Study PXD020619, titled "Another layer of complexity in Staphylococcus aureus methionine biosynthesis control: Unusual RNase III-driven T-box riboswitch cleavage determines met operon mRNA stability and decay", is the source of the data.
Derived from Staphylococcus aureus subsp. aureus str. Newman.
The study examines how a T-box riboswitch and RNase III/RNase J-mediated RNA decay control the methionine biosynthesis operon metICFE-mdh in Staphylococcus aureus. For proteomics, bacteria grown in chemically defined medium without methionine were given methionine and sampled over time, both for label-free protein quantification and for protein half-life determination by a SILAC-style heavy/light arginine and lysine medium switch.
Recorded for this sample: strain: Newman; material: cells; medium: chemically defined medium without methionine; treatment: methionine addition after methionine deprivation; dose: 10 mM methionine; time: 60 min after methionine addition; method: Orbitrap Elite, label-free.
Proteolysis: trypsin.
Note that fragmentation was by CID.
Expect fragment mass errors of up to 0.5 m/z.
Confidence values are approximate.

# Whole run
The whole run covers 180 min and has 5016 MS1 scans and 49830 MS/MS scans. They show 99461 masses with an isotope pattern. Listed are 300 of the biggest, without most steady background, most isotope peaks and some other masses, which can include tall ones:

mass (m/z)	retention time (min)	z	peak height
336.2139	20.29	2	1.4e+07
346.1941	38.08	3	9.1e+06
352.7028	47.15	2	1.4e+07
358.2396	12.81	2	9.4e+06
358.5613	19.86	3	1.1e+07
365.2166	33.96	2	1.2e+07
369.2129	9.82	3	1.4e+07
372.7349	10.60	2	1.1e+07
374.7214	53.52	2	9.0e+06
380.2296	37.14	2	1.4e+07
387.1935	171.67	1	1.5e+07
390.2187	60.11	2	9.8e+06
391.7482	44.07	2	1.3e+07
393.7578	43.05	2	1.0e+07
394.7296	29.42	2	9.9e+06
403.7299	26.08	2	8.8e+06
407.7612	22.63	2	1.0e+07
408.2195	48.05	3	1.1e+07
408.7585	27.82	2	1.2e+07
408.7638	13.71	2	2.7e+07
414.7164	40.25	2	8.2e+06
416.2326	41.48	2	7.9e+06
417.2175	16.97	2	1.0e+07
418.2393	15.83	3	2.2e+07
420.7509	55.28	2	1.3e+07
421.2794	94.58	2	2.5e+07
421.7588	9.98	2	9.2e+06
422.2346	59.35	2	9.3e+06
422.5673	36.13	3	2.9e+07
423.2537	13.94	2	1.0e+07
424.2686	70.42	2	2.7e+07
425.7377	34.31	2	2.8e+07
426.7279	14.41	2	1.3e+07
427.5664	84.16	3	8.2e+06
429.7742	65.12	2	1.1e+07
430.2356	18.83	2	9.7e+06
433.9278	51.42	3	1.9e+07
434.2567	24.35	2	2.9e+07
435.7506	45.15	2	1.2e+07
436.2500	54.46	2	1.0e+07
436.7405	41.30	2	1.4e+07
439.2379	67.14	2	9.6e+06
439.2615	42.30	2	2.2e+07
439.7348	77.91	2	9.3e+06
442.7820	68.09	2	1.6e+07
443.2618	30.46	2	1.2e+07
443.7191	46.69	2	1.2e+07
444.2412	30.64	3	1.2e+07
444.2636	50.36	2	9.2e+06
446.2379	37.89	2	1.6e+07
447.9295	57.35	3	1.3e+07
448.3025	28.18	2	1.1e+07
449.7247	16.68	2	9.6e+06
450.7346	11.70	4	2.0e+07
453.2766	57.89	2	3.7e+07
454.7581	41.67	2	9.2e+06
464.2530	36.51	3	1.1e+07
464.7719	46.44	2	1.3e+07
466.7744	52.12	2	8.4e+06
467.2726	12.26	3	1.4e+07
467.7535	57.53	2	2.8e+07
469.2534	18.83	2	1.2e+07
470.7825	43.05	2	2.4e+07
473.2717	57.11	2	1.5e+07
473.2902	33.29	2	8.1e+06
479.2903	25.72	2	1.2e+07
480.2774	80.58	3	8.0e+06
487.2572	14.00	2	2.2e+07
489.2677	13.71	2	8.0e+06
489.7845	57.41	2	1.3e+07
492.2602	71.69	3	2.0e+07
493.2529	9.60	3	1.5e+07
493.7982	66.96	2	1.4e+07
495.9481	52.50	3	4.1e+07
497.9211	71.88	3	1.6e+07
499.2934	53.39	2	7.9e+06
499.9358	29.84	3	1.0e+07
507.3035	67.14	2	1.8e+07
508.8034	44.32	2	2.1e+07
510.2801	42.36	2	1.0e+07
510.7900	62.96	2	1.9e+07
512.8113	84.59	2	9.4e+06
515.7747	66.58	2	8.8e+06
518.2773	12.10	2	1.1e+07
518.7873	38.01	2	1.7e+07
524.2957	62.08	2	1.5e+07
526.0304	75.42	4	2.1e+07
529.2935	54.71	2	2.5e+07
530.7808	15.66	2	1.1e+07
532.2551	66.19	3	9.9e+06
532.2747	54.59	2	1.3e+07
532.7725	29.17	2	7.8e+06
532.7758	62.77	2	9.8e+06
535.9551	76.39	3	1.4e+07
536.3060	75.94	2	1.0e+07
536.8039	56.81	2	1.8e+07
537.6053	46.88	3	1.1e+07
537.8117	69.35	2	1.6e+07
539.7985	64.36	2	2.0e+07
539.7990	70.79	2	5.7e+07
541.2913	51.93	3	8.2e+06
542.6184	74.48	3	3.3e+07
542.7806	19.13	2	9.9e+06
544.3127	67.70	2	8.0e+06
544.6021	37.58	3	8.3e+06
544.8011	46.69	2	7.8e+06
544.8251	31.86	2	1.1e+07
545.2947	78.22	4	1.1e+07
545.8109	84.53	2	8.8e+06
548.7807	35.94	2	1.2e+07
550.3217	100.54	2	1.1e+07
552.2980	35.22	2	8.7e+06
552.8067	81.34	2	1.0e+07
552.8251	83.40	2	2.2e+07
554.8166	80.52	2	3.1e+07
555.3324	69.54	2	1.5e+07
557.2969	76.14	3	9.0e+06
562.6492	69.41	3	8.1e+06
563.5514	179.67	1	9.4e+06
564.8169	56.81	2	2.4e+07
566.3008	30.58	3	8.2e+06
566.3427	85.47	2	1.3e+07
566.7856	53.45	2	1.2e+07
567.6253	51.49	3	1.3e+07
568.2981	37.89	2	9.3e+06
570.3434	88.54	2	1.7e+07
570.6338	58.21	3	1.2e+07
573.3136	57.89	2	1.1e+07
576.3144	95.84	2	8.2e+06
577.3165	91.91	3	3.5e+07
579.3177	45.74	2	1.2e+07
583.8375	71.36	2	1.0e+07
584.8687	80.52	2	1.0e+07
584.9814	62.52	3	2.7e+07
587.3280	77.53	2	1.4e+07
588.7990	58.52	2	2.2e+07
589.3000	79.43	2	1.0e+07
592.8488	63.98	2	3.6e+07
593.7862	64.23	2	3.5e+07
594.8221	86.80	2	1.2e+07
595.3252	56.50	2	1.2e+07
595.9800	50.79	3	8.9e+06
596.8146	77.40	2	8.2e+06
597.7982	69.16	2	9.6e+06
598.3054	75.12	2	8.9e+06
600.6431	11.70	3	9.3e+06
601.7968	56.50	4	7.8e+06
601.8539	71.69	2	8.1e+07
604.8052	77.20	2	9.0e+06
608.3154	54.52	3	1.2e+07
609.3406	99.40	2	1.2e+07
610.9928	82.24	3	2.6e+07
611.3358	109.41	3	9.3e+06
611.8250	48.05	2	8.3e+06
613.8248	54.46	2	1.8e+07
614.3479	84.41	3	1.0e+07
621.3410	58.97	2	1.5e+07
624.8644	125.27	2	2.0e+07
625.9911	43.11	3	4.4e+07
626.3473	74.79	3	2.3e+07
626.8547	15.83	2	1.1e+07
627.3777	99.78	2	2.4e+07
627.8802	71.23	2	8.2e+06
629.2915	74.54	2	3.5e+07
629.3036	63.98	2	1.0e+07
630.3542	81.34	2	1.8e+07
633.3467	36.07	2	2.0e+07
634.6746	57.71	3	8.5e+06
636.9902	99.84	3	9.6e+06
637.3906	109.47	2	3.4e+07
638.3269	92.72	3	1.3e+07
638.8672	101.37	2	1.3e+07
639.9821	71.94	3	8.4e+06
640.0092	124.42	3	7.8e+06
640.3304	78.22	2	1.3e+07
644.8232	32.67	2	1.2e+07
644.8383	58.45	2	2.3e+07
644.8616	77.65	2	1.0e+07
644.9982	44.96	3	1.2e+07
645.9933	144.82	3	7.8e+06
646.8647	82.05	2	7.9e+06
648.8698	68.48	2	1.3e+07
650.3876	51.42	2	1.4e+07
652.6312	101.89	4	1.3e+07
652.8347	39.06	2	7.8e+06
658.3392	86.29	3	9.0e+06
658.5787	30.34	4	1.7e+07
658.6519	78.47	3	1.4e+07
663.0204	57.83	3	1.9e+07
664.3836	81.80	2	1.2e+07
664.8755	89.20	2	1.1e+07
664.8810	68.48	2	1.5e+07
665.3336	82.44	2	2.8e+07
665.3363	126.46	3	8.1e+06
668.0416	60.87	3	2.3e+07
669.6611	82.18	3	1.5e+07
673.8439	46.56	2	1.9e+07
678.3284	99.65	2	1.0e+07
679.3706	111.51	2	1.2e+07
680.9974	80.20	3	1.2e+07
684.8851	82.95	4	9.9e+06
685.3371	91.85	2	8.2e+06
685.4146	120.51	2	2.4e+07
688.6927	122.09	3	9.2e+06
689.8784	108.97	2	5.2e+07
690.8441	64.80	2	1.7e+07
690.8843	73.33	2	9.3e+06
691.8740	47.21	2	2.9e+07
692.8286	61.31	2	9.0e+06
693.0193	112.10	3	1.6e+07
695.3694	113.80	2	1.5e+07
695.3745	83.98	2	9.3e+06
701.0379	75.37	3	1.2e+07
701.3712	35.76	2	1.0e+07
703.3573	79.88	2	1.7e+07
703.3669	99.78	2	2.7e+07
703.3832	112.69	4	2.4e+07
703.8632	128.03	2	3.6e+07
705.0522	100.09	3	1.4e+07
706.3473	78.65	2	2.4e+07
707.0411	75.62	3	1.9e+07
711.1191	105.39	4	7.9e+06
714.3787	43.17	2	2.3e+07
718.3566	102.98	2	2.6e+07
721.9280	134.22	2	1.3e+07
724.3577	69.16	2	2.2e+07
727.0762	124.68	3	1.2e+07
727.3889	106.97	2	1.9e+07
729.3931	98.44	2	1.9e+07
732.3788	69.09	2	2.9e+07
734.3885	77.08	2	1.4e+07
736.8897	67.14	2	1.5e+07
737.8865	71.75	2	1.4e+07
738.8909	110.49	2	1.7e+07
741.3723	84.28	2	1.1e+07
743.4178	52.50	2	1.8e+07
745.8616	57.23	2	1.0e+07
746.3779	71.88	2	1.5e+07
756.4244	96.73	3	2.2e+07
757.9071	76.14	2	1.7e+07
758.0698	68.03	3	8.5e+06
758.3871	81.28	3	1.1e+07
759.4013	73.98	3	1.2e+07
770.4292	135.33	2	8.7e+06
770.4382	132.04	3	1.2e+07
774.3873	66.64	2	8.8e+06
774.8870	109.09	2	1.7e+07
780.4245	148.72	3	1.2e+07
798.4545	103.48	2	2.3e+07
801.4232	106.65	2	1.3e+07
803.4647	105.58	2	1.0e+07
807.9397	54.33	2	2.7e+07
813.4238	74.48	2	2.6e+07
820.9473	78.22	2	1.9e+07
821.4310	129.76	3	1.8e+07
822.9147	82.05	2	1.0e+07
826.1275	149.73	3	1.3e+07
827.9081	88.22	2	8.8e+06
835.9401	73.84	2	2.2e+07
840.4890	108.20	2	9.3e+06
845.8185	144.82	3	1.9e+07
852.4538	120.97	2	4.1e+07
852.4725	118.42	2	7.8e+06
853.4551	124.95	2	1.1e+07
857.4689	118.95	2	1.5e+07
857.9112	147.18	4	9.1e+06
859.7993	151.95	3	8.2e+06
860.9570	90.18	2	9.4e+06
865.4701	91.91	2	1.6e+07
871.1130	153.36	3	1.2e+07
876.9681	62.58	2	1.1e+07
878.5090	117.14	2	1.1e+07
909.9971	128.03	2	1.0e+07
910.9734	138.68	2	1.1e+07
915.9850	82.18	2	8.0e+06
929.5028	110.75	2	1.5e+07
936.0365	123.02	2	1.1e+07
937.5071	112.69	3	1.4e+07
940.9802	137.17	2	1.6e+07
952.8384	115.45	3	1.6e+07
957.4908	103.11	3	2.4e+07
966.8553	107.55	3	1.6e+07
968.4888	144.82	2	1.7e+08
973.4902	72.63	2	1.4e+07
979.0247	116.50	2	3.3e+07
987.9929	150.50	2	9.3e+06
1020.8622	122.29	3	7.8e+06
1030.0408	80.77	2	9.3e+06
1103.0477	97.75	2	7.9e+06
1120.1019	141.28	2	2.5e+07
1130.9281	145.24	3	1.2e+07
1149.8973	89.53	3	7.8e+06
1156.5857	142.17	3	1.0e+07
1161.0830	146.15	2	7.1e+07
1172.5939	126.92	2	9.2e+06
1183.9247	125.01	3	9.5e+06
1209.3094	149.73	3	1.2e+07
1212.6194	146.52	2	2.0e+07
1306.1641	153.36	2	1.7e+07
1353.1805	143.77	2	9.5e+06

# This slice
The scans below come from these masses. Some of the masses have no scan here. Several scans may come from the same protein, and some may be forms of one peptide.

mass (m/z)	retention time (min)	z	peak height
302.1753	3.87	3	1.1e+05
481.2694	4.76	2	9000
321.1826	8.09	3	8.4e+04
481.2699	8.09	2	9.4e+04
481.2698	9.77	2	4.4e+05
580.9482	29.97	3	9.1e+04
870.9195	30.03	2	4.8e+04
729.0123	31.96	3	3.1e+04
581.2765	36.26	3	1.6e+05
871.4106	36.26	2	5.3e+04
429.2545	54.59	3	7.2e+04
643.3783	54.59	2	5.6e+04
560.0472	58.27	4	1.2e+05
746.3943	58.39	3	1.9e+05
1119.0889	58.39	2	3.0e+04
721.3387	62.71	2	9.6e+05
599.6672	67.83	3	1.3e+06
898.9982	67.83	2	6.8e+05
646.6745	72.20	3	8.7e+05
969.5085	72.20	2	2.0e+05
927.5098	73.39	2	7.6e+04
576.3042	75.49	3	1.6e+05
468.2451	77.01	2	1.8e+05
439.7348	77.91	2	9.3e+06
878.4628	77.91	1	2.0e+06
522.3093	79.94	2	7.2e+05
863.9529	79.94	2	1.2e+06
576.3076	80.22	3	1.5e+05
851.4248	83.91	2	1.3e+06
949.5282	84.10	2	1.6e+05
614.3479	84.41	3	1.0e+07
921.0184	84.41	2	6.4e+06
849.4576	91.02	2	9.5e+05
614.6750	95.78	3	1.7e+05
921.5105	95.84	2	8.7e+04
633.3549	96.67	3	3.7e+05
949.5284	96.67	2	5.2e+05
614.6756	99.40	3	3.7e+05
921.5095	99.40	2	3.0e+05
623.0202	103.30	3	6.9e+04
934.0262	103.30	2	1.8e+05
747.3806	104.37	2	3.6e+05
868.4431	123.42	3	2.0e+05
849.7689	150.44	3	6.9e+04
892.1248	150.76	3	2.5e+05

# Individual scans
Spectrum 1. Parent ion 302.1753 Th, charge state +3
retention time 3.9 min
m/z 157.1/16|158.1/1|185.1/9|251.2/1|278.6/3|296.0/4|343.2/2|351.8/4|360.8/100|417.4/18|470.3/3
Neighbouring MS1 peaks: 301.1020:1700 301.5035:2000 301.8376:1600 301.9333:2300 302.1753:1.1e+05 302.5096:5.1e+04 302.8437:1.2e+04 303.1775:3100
Ions assigned:
y6^2 360.8
y7^2 417.4
a2 or y1-H2O 157.1
b2 185.1
y6-H2O^2 351.8
y4 470.3
y7^3 278.6
Interpretation: ALLHASHR, strong
Source protein: Dihydrolipoyl dehydrogenase (pdhD, P0A0E8)

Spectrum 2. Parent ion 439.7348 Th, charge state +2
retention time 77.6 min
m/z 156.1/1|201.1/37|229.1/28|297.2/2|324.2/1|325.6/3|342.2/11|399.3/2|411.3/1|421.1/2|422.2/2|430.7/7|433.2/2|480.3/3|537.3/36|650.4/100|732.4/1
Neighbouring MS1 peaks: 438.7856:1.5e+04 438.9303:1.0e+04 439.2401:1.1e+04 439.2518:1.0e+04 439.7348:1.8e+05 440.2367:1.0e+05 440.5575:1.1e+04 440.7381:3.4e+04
Ions assigned:
y6 650.4
a2 201.1
y5 537.3
b2 229.1
b3 342.2
parent-H2O^2 430.7
y6^2 325.6
y4 480.3
b4 399.3
b3-H2O 324.2
b7 732.4
Interpretation: DILGGFEK, very strong
Source protein: Dihydrolipoyl dehydrogenase (pdhD, P0A0E8)

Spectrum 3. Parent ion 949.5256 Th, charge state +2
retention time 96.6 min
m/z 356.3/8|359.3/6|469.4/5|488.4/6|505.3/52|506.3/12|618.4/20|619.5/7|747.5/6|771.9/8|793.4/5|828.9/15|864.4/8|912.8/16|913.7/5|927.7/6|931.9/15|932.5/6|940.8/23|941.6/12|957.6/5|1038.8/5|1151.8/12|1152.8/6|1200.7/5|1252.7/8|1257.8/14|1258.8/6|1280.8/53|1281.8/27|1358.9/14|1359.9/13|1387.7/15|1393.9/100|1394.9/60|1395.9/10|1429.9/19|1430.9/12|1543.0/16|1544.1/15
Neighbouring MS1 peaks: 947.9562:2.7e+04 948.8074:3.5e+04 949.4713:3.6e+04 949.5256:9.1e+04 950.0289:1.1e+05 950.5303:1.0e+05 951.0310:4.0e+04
Ions assigned:
b13 1393.9
b13 13C 1394.9
b12 1280.8
y4 505.3
b12 13C 1281.8
parent-H2O^2 940.8
y5 618.4
y13 1429.9
y14 1543.0
y15^2 828.9
y14 13C 1544.1
y12 1358.9
y11 1257.8
y12 13C 1359.9
y4 13C 506.3
y13 13C 1430.9
b11 1151.8
y14^2 771.9
b3 356.3
y5 13C 619.5
y4-NH3 488.4
y6 747.5
y11 13C 1258.8
b11 13C 1152.8
y10 1200.7
b4 469.4
b10 1038.8
y8 957.6
Interpretation: [+57.0215]-NAIIATGSRPIEIPNFK, strong
Source protein: Dihydrolipoyl dehydrogenase (pdhD, P0A0E8)

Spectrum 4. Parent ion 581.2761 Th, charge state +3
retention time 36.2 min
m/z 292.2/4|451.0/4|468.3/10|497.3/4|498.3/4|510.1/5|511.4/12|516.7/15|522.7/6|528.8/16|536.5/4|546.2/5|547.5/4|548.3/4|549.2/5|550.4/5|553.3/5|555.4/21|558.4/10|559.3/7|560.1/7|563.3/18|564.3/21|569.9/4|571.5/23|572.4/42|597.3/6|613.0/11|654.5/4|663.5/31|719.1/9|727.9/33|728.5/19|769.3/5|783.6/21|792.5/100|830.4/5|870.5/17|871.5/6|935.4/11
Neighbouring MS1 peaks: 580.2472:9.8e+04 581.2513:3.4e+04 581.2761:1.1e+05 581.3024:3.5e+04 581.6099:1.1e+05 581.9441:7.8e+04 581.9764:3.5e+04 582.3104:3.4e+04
Ions assigned:
y14^2 792.5
y13^2 727.9
y12^2 663.5
y14-H2O^2 783.6
y10^2 555.4
y14^3 528.8
b10^2 516.7
y11^2 613.0
y13-H2O^2 719.1
y4 510.1
Interpretation: SAEETDN[+0.9840]GVKVTYEAK, moderate
Source protein: Dihydrolipoyl dehydrogenase (pdhD, P0A0E8), if the peptide is right

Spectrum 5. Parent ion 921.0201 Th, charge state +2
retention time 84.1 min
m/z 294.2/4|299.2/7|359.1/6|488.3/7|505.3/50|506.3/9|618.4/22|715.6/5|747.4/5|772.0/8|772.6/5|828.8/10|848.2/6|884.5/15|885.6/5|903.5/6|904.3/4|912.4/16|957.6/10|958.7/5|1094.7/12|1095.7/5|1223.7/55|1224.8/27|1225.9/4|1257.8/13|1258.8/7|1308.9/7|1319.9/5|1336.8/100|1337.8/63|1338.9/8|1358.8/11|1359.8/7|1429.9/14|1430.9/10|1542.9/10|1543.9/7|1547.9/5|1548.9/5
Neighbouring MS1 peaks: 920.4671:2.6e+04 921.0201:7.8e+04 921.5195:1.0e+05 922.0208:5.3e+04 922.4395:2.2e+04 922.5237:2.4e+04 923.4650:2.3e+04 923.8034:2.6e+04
Relative to scan 3, the neutral mass is about 57.01 Da lighter. Recurring here: that scan's y6, y8, y11, y12, y13, y14, y14^2 and y15^2. Moved by the same mass: that scan's b3 to 299.2, b11 to 1094.7, b12 to 1223.7, b13 to 1336.8.
Ions assigned:
b13 1336.8
b13 13C 1337.8
b12 1223.7
y4 505.3
b12 13C 1224.8
y5 618.4
parent-H2O^2 912.4
b9 884.5
y13 1429.9
y11 1257.8
b11 1094.7
y12 1358.8
y8 957.6
y15^2 828.8
y13 13C 1430.9
y14 1542.9
y4 13C 506.3
y14^2 772.0
y4-NH3 488.3
y12 13C 1359.8
y11 13C 1258.8
y14 13C 1543.9
a13 1308.9
b3 299.2
b16^2 848.2
b15 1547.9
b9 13C 885.6
b15 13C 1548.9
y13^2 715.6
y6 747.4
b13-NH3 1319.9
y8 13C 958.7
y2 294.2
Interpretation: NAIIATGSRPIEIPNFK, very strong
Source protein: Dihydrolipoyl dehydrogenase (pdhD, P0A0E8)

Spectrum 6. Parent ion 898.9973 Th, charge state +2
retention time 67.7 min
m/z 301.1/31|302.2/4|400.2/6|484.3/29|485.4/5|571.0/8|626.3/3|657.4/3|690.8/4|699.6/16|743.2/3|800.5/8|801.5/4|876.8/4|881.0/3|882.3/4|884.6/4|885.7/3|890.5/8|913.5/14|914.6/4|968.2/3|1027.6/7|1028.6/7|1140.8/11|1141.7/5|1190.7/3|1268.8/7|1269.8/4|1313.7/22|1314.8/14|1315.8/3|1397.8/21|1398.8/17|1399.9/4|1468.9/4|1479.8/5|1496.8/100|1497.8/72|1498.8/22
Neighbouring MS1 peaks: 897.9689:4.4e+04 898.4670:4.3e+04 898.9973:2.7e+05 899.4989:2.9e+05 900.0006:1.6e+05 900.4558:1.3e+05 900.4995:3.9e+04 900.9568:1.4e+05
Ions assigned:
b14 1496.8
b14 13C 1497.8
y3 301.1
b4 484.3
y13 1313.7
b13 1397.8
b13 13C 1398.8
b13^2 699.6
b9 913.5
y13 13C 1314.8
b11 1140.8
b8 800.5
b11^2 571.0
b10 1027.6
b12 1268.8
y4 400.2
b11 13C 1141.7
b14-NH3 1479.8
b4 13C 485.4
b9 13C 914.6
a14 1468.9
b8 13C 801.5
b12 13C 1269.8
y8 884.6
y6 657.4
Interpretation: RVIDSTGALNLQEVPGK, very strong
Source protein: Dihydrolipoyl dehydrogenase (pdhD, P0A0E8)

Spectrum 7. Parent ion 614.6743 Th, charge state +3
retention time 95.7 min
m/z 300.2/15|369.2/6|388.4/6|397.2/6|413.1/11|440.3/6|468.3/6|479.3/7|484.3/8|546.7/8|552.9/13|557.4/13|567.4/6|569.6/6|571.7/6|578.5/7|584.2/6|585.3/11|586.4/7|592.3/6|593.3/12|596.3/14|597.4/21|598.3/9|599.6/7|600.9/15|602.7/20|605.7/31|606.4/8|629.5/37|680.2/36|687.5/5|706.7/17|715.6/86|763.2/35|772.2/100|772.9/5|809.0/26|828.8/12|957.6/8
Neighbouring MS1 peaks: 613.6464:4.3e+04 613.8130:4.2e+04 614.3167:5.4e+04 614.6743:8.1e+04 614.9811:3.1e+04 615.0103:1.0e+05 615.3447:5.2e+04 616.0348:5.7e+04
Against scan 5, this peptide measures about 0.98 Da heavier. Shared peaks include scan 5's y8, y13^2, y14^2 and y15^2.
Ions assigned:
y14^2 772.2
y13^2 715.6
y11^2 629.5
y12^2 680.2
y10^2 600.9
b3 300.2
y15^3 552.9
y9^2 or a6 557.4
y15^2 828.8
b4 413.1
b6 585.3
y8 957.6
b5 484.3
y8^2 479.3
b6-H2O 567.4
Interpretation: N[+0.9840]AIIATGSRPIEIPNFK, strong
Source protein: Dihydrolipoyl dehydrogenase (pdhD, P0A0E8)

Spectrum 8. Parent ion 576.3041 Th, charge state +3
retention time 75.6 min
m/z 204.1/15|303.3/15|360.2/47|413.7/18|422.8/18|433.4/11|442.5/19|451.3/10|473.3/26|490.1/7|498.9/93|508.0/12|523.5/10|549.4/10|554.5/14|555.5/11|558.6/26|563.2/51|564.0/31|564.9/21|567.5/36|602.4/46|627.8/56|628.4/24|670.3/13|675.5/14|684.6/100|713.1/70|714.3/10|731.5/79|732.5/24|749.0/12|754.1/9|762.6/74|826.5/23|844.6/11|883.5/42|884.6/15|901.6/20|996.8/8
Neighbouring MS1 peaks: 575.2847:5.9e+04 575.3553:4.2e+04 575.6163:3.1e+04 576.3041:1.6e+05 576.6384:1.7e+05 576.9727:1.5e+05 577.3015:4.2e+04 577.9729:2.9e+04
Ions assigned: no assignments
Interpretation: no confident match

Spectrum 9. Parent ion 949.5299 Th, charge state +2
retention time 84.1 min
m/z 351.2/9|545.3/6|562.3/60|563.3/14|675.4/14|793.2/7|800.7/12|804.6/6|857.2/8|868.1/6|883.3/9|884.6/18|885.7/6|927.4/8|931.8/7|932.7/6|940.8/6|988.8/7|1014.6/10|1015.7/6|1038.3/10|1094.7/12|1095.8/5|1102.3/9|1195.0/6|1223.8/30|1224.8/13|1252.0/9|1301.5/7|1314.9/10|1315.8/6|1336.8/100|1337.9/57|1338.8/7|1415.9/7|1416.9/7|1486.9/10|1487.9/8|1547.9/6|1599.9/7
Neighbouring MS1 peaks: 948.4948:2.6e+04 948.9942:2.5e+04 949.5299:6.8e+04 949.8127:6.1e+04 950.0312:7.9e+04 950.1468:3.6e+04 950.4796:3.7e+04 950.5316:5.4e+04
Ions assigned: no assignments
Interpretation: unknown

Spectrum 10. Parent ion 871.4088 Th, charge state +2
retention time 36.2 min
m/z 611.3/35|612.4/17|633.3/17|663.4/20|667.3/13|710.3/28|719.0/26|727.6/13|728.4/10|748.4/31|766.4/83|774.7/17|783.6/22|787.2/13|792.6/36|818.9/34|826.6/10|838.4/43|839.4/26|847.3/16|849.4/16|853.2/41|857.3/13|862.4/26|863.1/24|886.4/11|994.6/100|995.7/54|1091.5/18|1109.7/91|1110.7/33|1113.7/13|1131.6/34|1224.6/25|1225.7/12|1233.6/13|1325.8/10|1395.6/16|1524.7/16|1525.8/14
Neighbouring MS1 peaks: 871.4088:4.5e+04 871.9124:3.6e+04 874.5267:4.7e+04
Ions assigned:
y9 994.6
y10 1109.7
y9 13C 995.7
y7 838.4
y14^2 792.6
y5 611.3
b11 1131.6
y10 13C 1110.7
b7 748.4
y6 710.3
parent-H2O^2 862.4
y13-H2O^2 719.0
y7 13C 839.4
y11 1224.6
y12^2 663.4
b6 633.3
y5 13C 612.4
b14 1524.7
b13 1395.6
b14 13C 1525.8
y11 13C 1225.7
b9-H2O 886.4
y12 1325.8
Interpretation: SAEETDN[+0.9840]GVKVTYEAK, very strong
Source protein: Dihydrolipoyl dehydrogenase (pdhD, P0A0E8)

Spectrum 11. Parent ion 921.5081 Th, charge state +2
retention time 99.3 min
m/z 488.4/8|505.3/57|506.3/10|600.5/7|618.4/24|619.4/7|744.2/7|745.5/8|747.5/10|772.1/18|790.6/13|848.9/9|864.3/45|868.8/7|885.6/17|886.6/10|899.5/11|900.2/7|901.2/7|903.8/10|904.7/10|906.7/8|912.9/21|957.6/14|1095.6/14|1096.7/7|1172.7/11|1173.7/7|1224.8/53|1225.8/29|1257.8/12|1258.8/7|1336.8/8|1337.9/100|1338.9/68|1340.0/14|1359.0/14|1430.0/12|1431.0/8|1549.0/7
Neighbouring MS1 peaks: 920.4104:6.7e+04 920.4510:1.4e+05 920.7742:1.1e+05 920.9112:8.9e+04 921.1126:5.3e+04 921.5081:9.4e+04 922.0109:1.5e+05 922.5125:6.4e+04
Against scan 5, the neutral mass is about 0.98 Da heavier. The peaks in common include that scan's y4, y5, y6, y8, y11, y12, y13 and y14^2.
Ions assigned:
b13 1337.9
b13 13C 1338.9
y4 505.3
b12 1224.8
y16^2 864.3
b12 13C 1225.8
y5 618.4
parent-H2O^2 912.9
y14^2 772.1
b9 885.6
y12 1359.0
b11 1095.6
y8 957.6
y13 1430.0
y11 1257.8
y4 13C 506.3
y6 747.5
b9 13C 886.6
y4-NH3 488.4
y13 13C 1431.0
b15 1549.0
y5 13C 619.4
y11 13C 1258.8
y5-H2O 600.5
Interpretation: N[+0.9840]AIIATGSRPIEIPNFK, very strong
Source protein: Dihydrolipoyl dehydrogenase (pdhD, P0A0E8)

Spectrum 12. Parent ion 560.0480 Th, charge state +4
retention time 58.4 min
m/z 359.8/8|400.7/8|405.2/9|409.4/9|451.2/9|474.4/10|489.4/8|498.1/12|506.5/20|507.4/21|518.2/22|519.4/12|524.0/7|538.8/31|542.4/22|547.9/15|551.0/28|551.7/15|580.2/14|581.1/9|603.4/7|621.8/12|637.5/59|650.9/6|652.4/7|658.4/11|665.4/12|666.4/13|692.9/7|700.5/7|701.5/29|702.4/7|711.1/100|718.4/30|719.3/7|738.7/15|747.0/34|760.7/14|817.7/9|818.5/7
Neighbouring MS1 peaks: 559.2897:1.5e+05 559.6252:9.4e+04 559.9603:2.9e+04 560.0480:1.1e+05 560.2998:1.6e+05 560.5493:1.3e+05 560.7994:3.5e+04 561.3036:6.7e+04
Ions assigned:
b13^2 711.1
b12^2 637.5
y6 718.4
b14^2 760.7
y7^2 409.4
y4 489.4
y6^2 359.8
y5 603.4
y12^2 692.9
y6 13C 719.3
b18^3 650.9
Interpretation: GNKVNIVKGEAYFVDNNSLR, strong
Source protein: Dihydrolipoyl dehydrogenase (pdhD, P0A0E8)

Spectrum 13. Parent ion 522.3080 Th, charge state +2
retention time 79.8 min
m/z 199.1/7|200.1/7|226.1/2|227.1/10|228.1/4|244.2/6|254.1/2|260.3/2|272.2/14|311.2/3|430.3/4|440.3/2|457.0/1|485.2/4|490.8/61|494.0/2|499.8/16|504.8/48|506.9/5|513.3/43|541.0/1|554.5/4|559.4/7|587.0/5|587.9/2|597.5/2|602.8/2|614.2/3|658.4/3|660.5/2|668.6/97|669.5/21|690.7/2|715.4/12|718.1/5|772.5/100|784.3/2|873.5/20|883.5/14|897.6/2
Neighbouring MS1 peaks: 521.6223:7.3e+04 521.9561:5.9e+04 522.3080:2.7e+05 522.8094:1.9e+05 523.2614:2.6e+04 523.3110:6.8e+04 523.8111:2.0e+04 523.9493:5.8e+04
Ions assigned:
y8 772.5
parent-H2O^2 513.3
y9 873.5
b2 272.2
y7 715.4
y5 559.4
a2 244.2
b5 485.2
y4 430.3
y6 658.4
b3-H2O 311.2
b6 614.2
b9 897.6
b8 784.3
b2-H2O 254.1
y2 260.3
Interpretation: [+57.0215]-LTGGVEGLLK, moderate
Source protein: Dihydrolipoyl dehydrogenase (pdhD, P0A0E8), if the peptide is right

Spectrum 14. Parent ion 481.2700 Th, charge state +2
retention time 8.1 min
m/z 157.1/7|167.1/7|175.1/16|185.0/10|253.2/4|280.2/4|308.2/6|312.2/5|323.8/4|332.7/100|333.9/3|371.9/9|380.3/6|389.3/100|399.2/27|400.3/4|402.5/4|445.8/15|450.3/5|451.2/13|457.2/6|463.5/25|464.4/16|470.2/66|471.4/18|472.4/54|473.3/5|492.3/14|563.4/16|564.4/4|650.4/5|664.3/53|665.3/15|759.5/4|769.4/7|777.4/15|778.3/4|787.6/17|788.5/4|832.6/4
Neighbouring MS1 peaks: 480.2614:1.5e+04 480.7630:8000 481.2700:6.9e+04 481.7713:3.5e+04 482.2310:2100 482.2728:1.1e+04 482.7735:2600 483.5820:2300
Against scan 1, this peptide measures about 57.02 Da heavier. The peaks in common include scan 1's b2 and y4. Shifted by that mass, divided by the ion's charge: scan 1's y6^2 to 389.3, y7^2 to 445.8.
Ions assigned:
y5^2 332.7
y6^2 389.3
y4 470.2
parent-H2O^2 472.4
y5 664.3
y3 399.2
b5 563.4
y1 175.1
y6 777.4
y7^2 445.8
y5 13C 665.3
b4 492.3
b2 185.0
b2-H2O 167.1
b7-H2O 769.4
b6 650.4
y2 312.2
b5 13C 564.4
y6 13C 778.3
b3-H2O 280.2
y3 13C 400.3
Interpretation: ALLH[+57.0215]ASHR, strong
Source protein: Dihydrolipoyl dehydrogenase (pdhD, P0A0E8)

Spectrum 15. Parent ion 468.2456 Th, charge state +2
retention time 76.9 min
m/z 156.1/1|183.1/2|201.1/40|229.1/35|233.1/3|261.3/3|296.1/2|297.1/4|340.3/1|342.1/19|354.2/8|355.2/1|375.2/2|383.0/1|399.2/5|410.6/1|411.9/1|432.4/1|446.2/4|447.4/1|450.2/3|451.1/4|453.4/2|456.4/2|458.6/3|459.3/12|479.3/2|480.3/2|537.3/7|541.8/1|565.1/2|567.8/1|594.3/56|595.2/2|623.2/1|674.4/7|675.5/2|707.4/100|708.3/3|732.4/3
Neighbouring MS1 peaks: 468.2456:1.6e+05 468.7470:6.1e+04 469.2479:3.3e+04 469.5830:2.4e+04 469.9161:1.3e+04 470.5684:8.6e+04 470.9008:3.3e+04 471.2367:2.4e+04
Ions assigned:
y6 707.4
y5 594.3
a2 201.1
b2 229.1
b3 342.1
parent-H2O^2 459.3
y6^2 354.2
y4 537.3
b4 399.2
b7 732.4
y6 13C 708.3
b5 456.4
y5 13C 595.2
Interpretation: DILGGFEK[+57.0215], weak / DILGGFE[+57.0215]K, very weak
The doubt is over which residue is modified.
Source protein: Dihydrolipoyl dehydrogenase (pdhD, P0A0E8), if the peptide is right

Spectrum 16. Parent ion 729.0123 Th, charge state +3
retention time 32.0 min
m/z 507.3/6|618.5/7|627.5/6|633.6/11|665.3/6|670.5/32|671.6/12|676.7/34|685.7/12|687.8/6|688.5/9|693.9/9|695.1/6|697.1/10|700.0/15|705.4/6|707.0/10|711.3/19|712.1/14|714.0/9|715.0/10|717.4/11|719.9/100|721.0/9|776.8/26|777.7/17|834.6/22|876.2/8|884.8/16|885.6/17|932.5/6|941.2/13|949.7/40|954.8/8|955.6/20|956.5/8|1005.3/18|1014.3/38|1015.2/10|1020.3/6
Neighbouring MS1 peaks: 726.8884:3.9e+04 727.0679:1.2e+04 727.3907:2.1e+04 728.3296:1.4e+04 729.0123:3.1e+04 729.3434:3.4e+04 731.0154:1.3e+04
Ions assigned:
y17^2 949.7
y18^2 1014.3
y18^3 676.7
y14^2 776.8
y15^2 834.6
b18^2 955.6
y16^2 884.8
b19^2 1020.3
Interpretation: SAEETDN[+0.9840]GVKVTYEAKGEEK, very weak
Source protein: Dihydrolipoyl dehydrogenase (pdhD, P0A0E8), if the peptide is right

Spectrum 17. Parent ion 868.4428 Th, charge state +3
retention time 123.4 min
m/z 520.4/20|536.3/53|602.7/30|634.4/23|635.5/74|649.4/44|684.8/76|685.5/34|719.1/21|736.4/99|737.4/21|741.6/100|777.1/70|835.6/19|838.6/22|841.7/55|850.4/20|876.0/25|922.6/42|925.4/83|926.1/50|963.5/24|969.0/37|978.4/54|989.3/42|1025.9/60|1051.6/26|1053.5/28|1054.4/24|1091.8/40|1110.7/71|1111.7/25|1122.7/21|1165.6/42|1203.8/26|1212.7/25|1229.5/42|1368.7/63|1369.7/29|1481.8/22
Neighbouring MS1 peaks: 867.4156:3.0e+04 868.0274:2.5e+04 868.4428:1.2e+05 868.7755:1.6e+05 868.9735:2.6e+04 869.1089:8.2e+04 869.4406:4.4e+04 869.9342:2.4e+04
Ions assigned:
b13^2 741.6
y6 736.4
b12^2 684.8
b11^2 635.5
b14^2 777.1
b12 1368.7
b15^2 841.7
b18^2 978.4
y4 536.3
y5 649.4
y8 922.6
b22^2 1229.5
b20^2 1091.8
b18-H2O^2 969.0
b12 13C 1369.7
y9 1051.6
b10 1212.7
b16-H2O^2 876.0
b13 1481.8
y10 1122.7
y6 13C 737.4
y7 835.6
Interpretation: FVEAQH[+57.0215]SENLGVIAESVSLNFQK, very weak / [+57.0215]-FVEAQHSENLGVIAESVSLNFQK, very weak
The doubt is over which residue is modified.
Source protein: Dihydrolipoyl dehydrogenase (pdhD, P0A0E8), if the peptide is right

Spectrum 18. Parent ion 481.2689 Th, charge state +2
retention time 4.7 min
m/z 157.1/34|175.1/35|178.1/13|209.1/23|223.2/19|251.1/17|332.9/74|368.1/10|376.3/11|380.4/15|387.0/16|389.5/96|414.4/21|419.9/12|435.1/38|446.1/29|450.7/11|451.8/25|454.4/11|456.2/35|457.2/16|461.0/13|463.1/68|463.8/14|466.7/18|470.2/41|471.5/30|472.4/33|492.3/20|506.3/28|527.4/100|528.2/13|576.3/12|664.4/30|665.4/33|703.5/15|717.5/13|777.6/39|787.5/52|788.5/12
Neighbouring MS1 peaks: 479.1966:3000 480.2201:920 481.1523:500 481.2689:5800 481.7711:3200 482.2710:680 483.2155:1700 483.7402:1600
Same precursor as scan 14, but 3 min earlier. A modification may sit on another residue here, which would move the fragments between the two sites. Recurring here: scan 14's y1, y5, y5^2, y6, y6^2 and y7^2.
Ions assigned:
y4 527.4
y6^2 389.5
y5^2 332.9
b7 787.5
y6 777.6
b4 435.1
y3 456.2
y1 175.1
a2 157.1
parent-H2O^2 472.4
y5 664.4
y7^2 446.1
b5 506.3
y4 13C 528.2
b7 13C 788.5
Interpretation: ALLHASH[+57.0215]R, moderate
Source protein: Dihydrolipoyl dehydrogenase (pdhD, P0A0E8), if the peptide is right

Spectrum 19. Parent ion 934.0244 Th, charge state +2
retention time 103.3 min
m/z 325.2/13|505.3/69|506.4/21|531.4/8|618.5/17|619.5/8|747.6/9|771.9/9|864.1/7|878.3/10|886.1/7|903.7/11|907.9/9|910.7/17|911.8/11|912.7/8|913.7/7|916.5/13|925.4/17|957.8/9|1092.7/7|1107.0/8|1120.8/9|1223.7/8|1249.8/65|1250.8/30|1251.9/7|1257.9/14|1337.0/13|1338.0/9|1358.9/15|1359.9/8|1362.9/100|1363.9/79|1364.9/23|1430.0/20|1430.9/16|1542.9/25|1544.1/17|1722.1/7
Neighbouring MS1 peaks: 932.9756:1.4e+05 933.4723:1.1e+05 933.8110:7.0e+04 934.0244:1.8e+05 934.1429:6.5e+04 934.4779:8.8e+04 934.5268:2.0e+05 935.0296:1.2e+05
Relative to scan 5, the neutral mass is about 26.01 Da heavier. Recurring here: that scan's y4, y5, y6, y8, y11, y12, y13 and y14. Moved by the same mass: that scan's b3 to 325.2, b9 to 910.7, b11 to 1120.8, b12 to 1249.8, b13 to 1362.9.
Ions assigned:
b13 1362.9
b13 13C 1363.9
y4 505.3
b12 1249.8
b12 13C 1250.8
y14 1542.9
y4 13C 506.4
y13 1430.0
b9 910.7
y5 618.5
y14 13C 1544.1
parent-H2O^2 925.4
y13 13C 1430.9
y12 1358.9
y11 1257.9
b3 325.2
b9 13C 911.8
y8 957.8
b11 1120.8
y6 747.6
y12 13C 1359.9
y5 13C 619.5
y16^2 864.1
a11 1092.7
Interpretation: [+26.0157]-NAIIATGSRPIEIPNFK, strong
Source protein: Dihydrolipoyl dehydrogenase (pdhD, P0A0E8)

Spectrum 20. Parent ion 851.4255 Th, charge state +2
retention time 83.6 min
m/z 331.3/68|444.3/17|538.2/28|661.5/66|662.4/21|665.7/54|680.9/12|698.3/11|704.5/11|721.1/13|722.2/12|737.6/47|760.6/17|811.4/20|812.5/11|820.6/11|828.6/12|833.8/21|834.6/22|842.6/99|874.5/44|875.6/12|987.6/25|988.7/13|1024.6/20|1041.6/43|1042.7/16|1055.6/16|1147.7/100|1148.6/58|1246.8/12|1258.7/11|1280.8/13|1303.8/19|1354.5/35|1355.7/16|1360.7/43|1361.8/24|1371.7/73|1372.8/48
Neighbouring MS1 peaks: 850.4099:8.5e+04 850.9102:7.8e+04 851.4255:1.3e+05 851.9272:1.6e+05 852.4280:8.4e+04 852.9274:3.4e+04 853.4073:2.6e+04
Ions assigned:
y10 1147.7
parent-H2O^2 842.6
b13 1371.7
y3 331.3
y6 661.5
y10 13C 1148.6
b13 13C 1372.8
y14^2 737.6
y8 874.5
y13 1360.7
b10 1041.6
b6-NH3 538.2
y9 987.6
y13 13C 1361.8
y6 13C 662.4
b10-NH3 1024.6
b8-NH3 811.4
y12 1303.8
y7 760.6
y4 444.3
b10 13C 1042.7
y9 13C 988.7
y13^2 680.9
y8 13C 875.6
y11 1246.8
b8-NH3 13C 812.5
b7-NH3 698.3
b12 1258.7
Interpretation: [+57.0215]-GNLGGVC[+57.0215]LNVGC[+57.0215]IPSK, very weak
Source protein: Dihydrolipoyl dehydrogenase (pdhD, P0A0E8), if the peptide is right

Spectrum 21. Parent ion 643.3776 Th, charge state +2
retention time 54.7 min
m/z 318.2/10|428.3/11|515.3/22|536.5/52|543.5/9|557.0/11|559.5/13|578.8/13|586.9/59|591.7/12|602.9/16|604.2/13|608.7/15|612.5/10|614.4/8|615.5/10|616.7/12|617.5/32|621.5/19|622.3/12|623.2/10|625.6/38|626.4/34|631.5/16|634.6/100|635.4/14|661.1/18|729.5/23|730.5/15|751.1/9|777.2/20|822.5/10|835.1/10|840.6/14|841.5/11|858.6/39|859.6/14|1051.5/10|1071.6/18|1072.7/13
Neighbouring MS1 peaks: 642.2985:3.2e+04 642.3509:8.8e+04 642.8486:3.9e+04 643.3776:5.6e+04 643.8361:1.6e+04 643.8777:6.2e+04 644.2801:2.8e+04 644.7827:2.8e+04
Ions assigned:
parent-H2O^2 634.6
y12^2 586.9
y11^2 536.5
y8 858.6
y7 729.5
y11 1071.6
y8 13C 859.6
b9 840.6
y5 559.5
y11 13C 1072.7
b5 428.3
y3 318.2
b9-H2O 822.5
b7 614.4
Interpretation: LTGGVEGLLKGNK, very strong
Source protein: Dihydrolipoyl dehydrogenase (pdhD, P0A0E8)

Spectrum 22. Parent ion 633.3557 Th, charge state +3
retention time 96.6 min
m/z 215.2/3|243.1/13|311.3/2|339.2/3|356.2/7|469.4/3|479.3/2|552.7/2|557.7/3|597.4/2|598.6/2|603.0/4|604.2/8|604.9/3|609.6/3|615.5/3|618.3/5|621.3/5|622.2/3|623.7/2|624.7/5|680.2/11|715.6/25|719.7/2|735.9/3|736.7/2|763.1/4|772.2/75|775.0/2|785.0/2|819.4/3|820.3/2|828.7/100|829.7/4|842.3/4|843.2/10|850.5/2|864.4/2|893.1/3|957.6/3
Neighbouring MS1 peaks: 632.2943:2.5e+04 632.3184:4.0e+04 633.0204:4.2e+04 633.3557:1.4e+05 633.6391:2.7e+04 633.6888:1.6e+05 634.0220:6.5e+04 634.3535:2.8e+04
Same neutral mass as scan 3, in a different charge state and at about the same time. The peaks in common include scan 3's b3, b4, y5, y8, y14^2 and y15^2.
Ions assigned:
y15^2 828.7
y14^2 772.2
y13^2 715.6
b2 243.1
y12^2 680.2
b3 356.2
y5 618.3
a2 215.2
b4 469.4
y8 957.6
b3-NH3 339.2
y9^2 557.7
y8^2 479.3
Interpretation: [+57.0215]-NAIIATGSRPIEIPNFK, moderate
Source protein: Dihydrolipoyl dehydrogenase (pdhD, P0A0E8), if the peptide is right

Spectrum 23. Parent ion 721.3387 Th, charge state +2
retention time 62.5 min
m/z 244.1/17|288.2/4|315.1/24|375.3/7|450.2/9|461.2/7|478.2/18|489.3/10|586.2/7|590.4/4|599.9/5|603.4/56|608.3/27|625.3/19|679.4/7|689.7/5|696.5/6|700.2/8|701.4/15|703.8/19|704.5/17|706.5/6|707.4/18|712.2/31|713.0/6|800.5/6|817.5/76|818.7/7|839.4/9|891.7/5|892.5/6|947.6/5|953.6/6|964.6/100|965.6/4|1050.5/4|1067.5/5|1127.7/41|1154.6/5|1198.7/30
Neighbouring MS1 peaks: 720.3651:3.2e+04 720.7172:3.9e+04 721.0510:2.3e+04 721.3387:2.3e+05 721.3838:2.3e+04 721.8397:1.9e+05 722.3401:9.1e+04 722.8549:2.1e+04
Ions assigned:
y8 964.6
y7 817.5
y5 603.4
y9 1127.7
parent-H2O^2 712.2
y10 1198.7
b5-NH3 608.3
b3 315.1
b5 625.3
b4 478.2
b6-NH3 707.4
b2 244.1
y6-NH3 701.4
y4 489.3
b7 839.4
a4 450.2
b4-NH3 461.2
y3 375.3
y7 13C 818.7
y7-NH3 800.5
b8 953.6
a6 696.5
y8-NH3 947.6
b9 1067.5
y10^2 599.9
b10 1154.6
y8 13C 965.6
y2 288.2
b9-NH3 1050.5
Interpretation: [+57.0215]-GEAYFVDNNSLR, moderate / GE[+57.0215]AYFVDNNSLR, very weak
The doubt is over which residue is modified.
Source protein: Dihydrolipoyl dehydrogenase (pdhD, P0A0E8), if the peptide is right

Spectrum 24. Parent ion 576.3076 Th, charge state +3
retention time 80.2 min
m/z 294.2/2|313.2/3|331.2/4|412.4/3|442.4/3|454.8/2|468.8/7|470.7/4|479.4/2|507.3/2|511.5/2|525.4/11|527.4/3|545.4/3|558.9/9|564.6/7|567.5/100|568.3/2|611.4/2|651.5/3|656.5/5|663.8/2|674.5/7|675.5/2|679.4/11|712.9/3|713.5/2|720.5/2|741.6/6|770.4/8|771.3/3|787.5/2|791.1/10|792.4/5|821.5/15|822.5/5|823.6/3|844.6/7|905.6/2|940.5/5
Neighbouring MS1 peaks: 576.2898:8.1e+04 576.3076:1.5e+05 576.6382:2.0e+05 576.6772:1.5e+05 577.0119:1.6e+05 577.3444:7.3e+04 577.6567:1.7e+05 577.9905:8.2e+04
Ions assigned:
b14^2 791.1
b6 770.4
y6 674.5
y8 844.6
b13^2 741.6
b8 940.5
b6 13C 771.3
y5 545.4
b12^2 712.9
b7^2 442.4
y7 787.5
y6 13C 675.5
Interpretation: [+57.0215]-RPNTDELGLEELGVK, very weak
Source protein: Dihydrolipoyl dehydrogenase (pdhD, P0A0E8), if the peptide is right

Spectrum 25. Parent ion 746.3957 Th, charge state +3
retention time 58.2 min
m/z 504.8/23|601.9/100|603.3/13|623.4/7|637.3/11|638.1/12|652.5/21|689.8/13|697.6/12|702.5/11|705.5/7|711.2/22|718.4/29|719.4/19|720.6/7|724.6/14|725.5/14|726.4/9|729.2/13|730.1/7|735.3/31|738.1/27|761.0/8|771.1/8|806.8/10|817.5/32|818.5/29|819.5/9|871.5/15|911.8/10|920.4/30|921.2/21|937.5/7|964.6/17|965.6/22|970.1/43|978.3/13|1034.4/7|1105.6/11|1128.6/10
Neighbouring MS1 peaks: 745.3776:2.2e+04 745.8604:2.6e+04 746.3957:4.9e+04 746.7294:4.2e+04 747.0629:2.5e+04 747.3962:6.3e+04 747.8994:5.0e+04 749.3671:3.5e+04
Same neutral mass as scan 12, in a different charge state and at about the same time. The peaks in common include scan 12's b12^2, b13^2, y5 and y6.
Ions assigned:
y7 817.5
y16^2 920.4
y6 718.4
b13^2 711.2
y8 964.6
y5 603.3
b12^2 637.3
Interpretation: GNKVNIVKGEAYFVDNNSLR, strong
Source protein: Dihydrolipoyl dehydrogenase (pdhD, P0A0E8)

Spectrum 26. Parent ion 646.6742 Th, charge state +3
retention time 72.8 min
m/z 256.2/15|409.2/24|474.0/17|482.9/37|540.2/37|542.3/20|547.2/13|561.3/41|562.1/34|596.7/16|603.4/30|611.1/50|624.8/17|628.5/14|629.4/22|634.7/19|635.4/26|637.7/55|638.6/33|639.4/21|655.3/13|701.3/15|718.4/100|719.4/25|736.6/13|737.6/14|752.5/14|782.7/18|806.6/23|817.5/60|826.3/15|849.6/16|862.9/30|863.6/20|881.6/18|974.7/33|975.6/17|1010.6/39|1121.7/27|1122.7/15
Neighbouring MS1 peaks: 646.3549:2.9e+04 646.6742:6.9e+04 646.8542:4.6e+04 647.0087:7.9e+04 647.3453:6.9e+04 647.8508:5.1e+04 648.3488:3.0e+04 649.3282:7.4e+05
Compared with scan 12, this peptide measures about 299.16 Da lighter. Shared peaks include that scan's y5 and y6. Shifted by that mass, divided by the ion's charge: that scan's b13^2 to 561.3 (b10^2 here), b14^2 to 611.1 (b11^2 here).
Ions assigned:
y6 718.4
y7 817.5
b11^2 611.1
b10^2 561.3
y8^2 482.9
b9 974.7
y15^2 862.9
y5 603.4
b10 1121.7
y6 13C 719.4
y7^2 or b4-NH3 409.2
y14^2 806.6
b14^2 782.7
b9 13C 975.6
y8-H2O^2 474.0
y6-NH3 701.3
b10 13C 1122.7
b15^2 826.3
Interpretation: VNIVKGEAYFVDNNSLR, very strong
Source protein: Dihydrolipoyl dehydrogenase (pdhD, P0A0E8)

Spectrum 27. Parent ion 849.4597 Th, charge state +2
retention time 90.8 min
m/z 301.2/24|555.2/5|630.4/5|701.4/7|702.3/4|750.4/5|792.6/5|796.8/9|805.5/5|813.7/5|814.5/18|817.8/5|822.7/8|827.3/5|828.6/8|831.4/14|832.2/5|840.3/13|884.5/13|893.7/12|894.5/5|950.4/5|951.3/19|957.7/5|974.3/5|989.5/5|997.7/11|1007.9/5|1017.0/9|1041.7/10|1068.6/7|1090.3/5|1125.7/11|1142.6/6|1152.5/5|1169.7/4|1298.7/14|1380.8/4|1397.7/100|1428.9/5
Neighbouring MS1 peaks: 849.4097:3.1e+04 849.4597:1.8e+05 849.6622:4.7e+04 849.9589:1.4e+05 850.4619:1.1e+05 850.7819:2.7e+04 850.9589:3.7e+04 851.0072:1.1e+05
Compared with scan 6, this peptide measures about 99.08 Da lighter. The peaks in common include that scan's y3 and y8. Moved by the same mass: scan 6's b8 to 701.4 (b7 here), b9 to 814.5 (b8 here), b11 to 1041.7 (b10 here), b12 to 1169.7 (b11 here), b13 to 1298.7 (b12 here).
Ions assigned:
b13 1397.7
y3 301.2
b8 814.5
b12 1298.7
y8 884.5
parent-H2O^2 840.3
y9 997.7
y11 1125.7
b10 1041.7
b7 701.4
y10 1068.6
y14 1428.9
b6 630.4
b5-H2O 555.2
b13-NH3 1380.8
b11 1169.7
Interpretation: [+57.0215]-VIDSTGALNLQEVPGK, moderate
Source protein: Dihydrolipoyl dehydrogenase (pdhD, P0A0E8), if the peptide is right

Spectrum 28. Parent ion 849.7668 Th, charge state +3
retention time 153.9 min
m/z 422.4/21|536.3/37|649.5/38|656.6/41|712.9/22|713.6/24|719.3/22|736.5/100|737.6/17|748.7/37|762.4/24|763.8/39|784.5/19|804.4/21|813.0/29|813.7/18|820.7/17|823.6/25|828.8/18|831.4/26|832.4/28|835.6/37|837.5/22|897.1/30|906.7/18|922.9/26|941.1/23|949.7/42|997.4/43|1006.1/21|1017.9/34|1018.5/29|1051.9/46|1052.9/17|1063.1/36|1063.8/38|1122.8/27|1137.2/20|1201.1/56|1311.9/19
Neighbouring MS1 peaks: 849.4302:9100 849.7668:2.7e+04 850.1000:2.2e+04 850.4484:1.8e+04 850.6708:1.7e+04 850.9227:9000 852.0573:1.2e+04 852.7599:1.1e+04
Ions assigned:
y6 736.5
y9 1051.9
b19-H2O^2 997.4
b18^2 949.7
b12^2 656.6
y5 649.5
y4 536.3
y7 835.6
b14^2 748.7
b20^2 1063.1
b17-H2O^2 897.1
b15^2 813.0
y10 1122.8
y8 922.9
b13^2 712.9
y3 422.4
b19^2 1006.1
b12 1311.9
y6 13C 737.6
y9 13C 1052.9
Interpretation: FVEAQHSENLGVIAESVSLNFQK with an M+1 precursor, strong
Source protein: Dihydrolipoyl dehydrogenase (pdhD, P0A0E8)

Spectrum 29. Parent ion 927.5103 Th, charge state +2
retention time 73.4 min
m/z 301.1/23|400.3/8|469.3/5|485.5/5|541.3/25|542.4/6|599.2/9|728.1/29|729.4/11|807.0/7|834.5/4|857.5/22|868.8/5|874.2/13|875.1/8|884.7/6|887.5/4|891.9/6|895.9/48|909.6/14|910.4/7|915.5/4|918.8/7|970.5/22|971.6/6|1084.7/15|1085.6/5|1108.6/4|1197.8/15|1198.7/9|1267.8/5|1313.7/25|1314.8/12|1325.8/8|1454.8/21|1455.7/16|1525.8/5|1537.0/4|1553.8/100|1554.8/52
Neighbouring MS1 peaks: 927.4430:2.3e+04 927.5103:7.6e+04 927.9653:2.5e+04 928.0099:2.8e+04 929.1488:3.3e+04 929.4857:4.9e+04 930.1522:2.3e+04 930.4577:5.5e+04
Relative to scan 6, this peptide measures about 57.03 Da heavier. Recurring here: that scan's y3, y4, y8 and y13. Moved by the same mass: scan 6's b4 to 541.3, b8 to 857.5, b9 to 970.5, b10 to 1084.7, b11 to 1197.8.
Ions assigned:
b14 1553.8
b14 13C 1554.8
b13^2 728.1
y13 1313.7
b4 541.3
y3 301.1
b9 970.5
b8 857.5
b13 1454.8
b13 13C 1455.7
b10 1084.7
b11 1197.8
y13 13C 1314.8
b6 729.4
b11 13C 1198.7
b11^2 599.2
y4 400.3
b12 1325.8
b4 13C 542.4
b9 13C 971.6
y8 884.7
b10 13C 1085.6
a14 1525.8
y11-NH3 1108.6
Interpretation: [+57.0215]-RVIDSTGALNLQEVPGK, weak / RVID[+57.0215]STGALNLQEVPGK, very weak
The doubt is over which residue is modified.
Source protein: Dihydrolipoyl dehydrogenase (pdhD, P0A0E8), if the peptide is right

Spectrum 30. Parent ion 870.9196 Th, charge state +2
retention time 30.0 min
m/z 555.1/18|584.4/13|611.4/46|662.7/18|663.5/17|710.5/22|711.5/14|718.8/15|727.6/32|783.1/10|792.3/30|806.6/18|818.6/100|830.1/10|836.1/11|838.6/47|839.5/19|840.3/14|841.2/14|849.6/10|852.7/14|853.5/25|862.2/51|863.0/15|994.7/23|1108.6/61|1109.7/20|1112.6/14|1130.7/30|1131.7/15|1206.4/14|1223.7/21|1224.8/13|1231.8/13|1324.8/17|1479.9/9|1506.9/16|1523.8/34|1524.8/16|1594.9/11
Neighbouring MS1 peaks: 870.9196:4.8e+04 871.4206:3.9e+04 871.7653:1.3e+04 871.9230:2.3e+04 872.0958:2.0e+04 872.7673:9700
Against scan 10, the neutral mass is about 0.98 Da lighter. Recurring here: scan 10's y5, y6, y7, y9 and y14^2.
Ions assigned:
y15-H2O^2 818.6
y10 1108.6
parent-H2O^2 862.2
y7 838.6
y5 611.4
b14 1523.8
y13^2 727.6
y14^2 792.3
b11 1130.7
y9 994.7
y6 710.5
y11 1223.7
y10 13C 1109.7
y7 13C 839.5
y10^2 555.1
y12 1324.8
b14 13C 1524.8
b11 13C 1131.7
b11-H2O 1112.6
y6 13C 711.5
y11 13C 1224.8
b12 1231.8
b15 1594.9
y14-H2O^2 783.1
Interpretation: SAEETDNGVKVTYEAK, very strong
Source protein: Dihydrolipoyl dehydrogenase (pdhD, P0A0E8)

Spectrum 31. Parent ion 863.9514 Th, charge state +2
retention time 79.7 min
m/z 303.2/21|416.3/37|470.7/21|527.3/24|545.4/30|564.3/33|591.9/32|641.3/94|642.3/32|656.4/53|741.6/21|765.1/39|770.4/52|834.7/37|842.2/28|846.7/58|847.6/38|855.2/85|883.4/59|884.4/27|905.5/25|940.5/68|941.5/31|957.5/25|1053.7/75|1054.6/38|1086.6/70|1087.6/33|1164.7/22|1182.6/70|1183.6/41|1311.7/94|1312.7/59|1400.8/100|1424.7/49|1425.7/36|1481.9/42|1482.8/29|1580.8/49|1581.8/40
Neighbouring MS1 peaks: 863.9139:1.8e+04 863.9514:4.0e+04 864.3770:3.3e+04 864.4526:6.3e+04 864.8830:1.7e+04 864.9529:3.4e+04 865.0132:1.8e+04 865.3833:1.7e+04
Ions assigned:
b5 641.3
b11 1311.7
parent-H2O^2 855.2
b9 1053.7
b10 1182.6
y10 1086.6
b8 940.5
b7 883.4
b11 13C 1312.7
b11^2 or y6-H2O 656.4
b6 770.4
b14 1580.8
b12 1424.7
b13 1481.9
b10 13C 1183.6
b14 13C 1581.8
b9 13C 1054.6
y4 416.3
b12 13C 1425.7
y10 13C 1087.6
b5 13C 642.3
b10^2 591.9
b8 13C 941.5
y5 545.4
b13 13C 1482.8
b7 13C 884.4
y9 957.5
y5-H2O or b9^2 527.3
b10-H2O 1164.7
b8^2 or y9-H2O^2 470.7
b13^2 741.6
y3 303.2
Interpretation: [+57.0215]-RPNTDELGLEELGVK, weak / RPNTD[+57.0215]ELGLEELGVK, very weak
The doubt is over which residue is modified.
Source protein: Dihydrolipoyl dehydrogenase (pdhD, P0A0E8), if the peptide is right

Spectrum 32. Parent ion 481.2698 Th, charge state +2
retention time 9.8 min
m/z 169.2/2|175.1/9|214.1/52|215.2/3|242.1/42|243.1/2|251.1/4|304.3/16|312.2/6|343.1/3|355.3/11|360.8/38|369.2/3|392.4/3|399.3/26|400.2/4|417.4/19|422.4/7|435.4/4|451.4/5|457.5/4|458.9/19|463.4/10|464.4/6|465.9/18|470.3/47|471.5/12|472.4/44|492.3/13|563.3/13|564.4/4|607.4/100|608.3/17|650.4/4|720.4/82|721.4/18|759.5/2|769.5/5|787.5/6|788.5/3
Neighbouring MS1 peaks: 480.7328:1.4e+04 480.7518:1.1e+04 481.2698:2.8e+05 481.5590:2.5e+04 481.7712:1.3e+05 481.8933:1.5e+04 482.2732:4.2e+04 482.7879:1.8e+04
The same precursor as scan 14, but 2 min later. A modification may sit on another residue here, which would move the fragments between the two sites. Shared peaks include that scan's b4, b5, b6, y1, y2, y3 and y4.
Ions assigned:
y5 607.4
y6 720.4
a2 214.1
y4 470.3
parent-H2O^2 472.4
b2 242.1
y6^2 360.8
y3 399.3
y7^2 417.4
y6 13C 721.4
y5 13C 608.3
y5^2 304.3
b5 563.3
b4 492.3
y4 13C 471.5
b3 355.3
y1 175.1
y2 312.2
b7 787.5
b7-H2O 769.5
b5 13C 564.4
b6 650.4
y3 13C 400.2
b7 13C 788.5
a7 759.5
Interpretation: [+57.0215]-ALLHASHR, strong
Source protein: Dihydrolipoyl dehydrogenase (pdhD, P0A0E8)

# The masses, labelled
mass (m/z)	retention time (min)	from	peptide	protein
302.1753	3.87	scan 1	ALLHASHR	pdhD
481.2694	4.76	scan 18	ALLHASH[+57.0215]R (uncertain)	pdhD, if the peptide is right
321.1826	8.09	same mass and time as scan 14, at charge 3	ALLH[+57.0215]ASHR	pdhD
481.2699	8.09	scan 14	ALLH[+57.0215]ASHR	pdhD
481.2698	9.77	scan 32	[+57.0215]-ALLHASHR	pdhD
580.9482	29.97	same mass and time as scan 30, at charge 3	SAEETDNGVKVTYEAK	pdhD
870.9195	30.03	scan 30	SAEETDNGVKVTYEAK	pdhD
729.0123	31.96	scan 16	SAEETDN[+0.9840]GVKVTYEAKGEEK (only a guess)	pdhD, if the peptide is right
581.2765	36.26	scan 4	SAEETDN[+0.9840]GVKVTYEAK (uncertain)	pdhD, if the peptide is right
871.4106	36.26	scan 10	SAEETDN[+0.9840]GVKVTYEAK	pdhD
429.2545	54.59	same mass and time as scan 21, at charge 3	LTGGVEGLLKGNK	pdhD
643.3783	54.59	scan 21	LTGGVEGLLKGNK	pdhD
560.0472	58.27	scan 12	GNKVNIVKGEAYFVDNNSLR	pdhD
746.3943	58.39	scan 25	GNKVNIVKGEAYFVDNNSLR	pdhD
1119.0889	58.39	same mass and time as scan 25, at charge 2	GNKVNIVKGEAYFVDNNSLR	pdhD
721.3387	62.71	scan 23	[+57.0215]-GEAYFVDNNSLR (uncertain)	pdhD, if the peptide is right
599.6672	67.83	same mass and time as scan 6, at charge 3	RVIDSTGALNLQEVPGK	pdhD
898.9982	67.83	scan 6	RVIDSTGALNLQEVPGK	pdhD
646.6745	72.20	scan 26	VNIVKGEAYFVDNNSLR	pdhD
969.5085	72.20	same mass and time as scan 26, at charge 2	VNIVKGEAYFVDNNSLR	pdhD
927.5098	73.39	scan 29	[+57.0215]-RVIDSTGALNLQEVPGK (uncertain)	pdhD, if the peptide is right
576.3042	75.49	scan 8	unassigned	-
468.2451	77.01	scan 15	DILGGFEK[+57.0215] (only a guess)	pdhD, if the peptide is right
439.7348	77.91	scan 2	DILGGFEK	pdhD
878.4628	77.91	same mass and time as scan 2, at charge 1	DILGGFEK	pdhD
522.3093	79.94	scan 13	[+57.0215]-LTGGVEGLLK (uncertain)	pdhD, if the peptide is right
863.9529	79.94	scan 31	[+57.0215]-RPNTDELGLEELGVK (only a guess)	pdhD, if the peptide is right
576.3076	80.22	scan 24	[+57.0215]-RPNTDELGLEELGVK (only a guess)	pdhD, if the peptide is right
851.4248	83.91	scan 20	[+57.0215]-GNLGGVC[+57.0215]LNVGC[+57.0215]IPSK (only a guess)	pdhD, if the peptide is right
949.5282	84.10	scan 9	unassigned	-
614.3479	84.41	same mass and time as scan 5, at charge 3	NAIIATGSRPIEIPNFK	pdhD
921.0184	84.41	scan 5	NAIIATGSRPIEIPNFK	pdhD
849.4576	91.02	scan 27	[+57.0215]-VIDSTGALNLQEVPGK (uncertain)	pdhD, if the peptide is right
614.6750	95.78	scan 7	N[+0.9840]AIIATGSRPIEIPNFK	pdhD
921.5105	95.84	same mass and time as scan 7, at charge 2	N[+0.9840]AIIATGSRPIEIPNFK	pdhD
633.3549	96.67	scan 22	[+57.0215]-NAIIATGSRPIEIPNFK (uncertain)	pdhD, if the peptide is right
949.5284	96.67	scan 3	[+57.0215]-NAIIATGSRPIEIPNFK	pdhD
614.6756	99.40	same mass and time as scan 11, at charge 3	N[+0.9840]AIIATGSRPIEIPNFK	pdhD
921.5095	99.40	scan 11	N[+0.9840]AIIATGSRPIEIPNFK	pdhD
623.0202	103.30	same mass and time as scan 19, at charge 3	[+26.0157]-NAIIATGSRPIEIPNFK	pdhD
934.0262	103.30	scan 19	[+26.0157]-NAIIATGSRPIEIPNFK	pdhD
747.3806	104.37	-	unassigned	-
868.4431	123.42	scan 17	FVEAQH[+57.0215]SENLGVIAESVSLNFQK (only a guess)	pdhD, if the peptide is right
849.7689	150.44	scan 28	FVEAQHSENLGVIAESVSLNFQK with an M+1 precursor	pdhD
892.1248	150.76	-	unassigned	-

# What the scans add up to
- Scans 1, 2, 3, 5, 6, 7, 10, 11, 12, 14, 19, 21, 25, 26, 28, 30 and 32: 9 peptides of Dihydrolipoyl dehydrogenase (pdhD, P0A0E8). These scans cover residues 57-87, 99-128, 142-158, 162-178, 210-217 and 242-257 of its 468 residues. Scans 4, 13, 15, 16, 17, 18, 20, 22, 23, 24, 27, 29 and 31 may belong here too.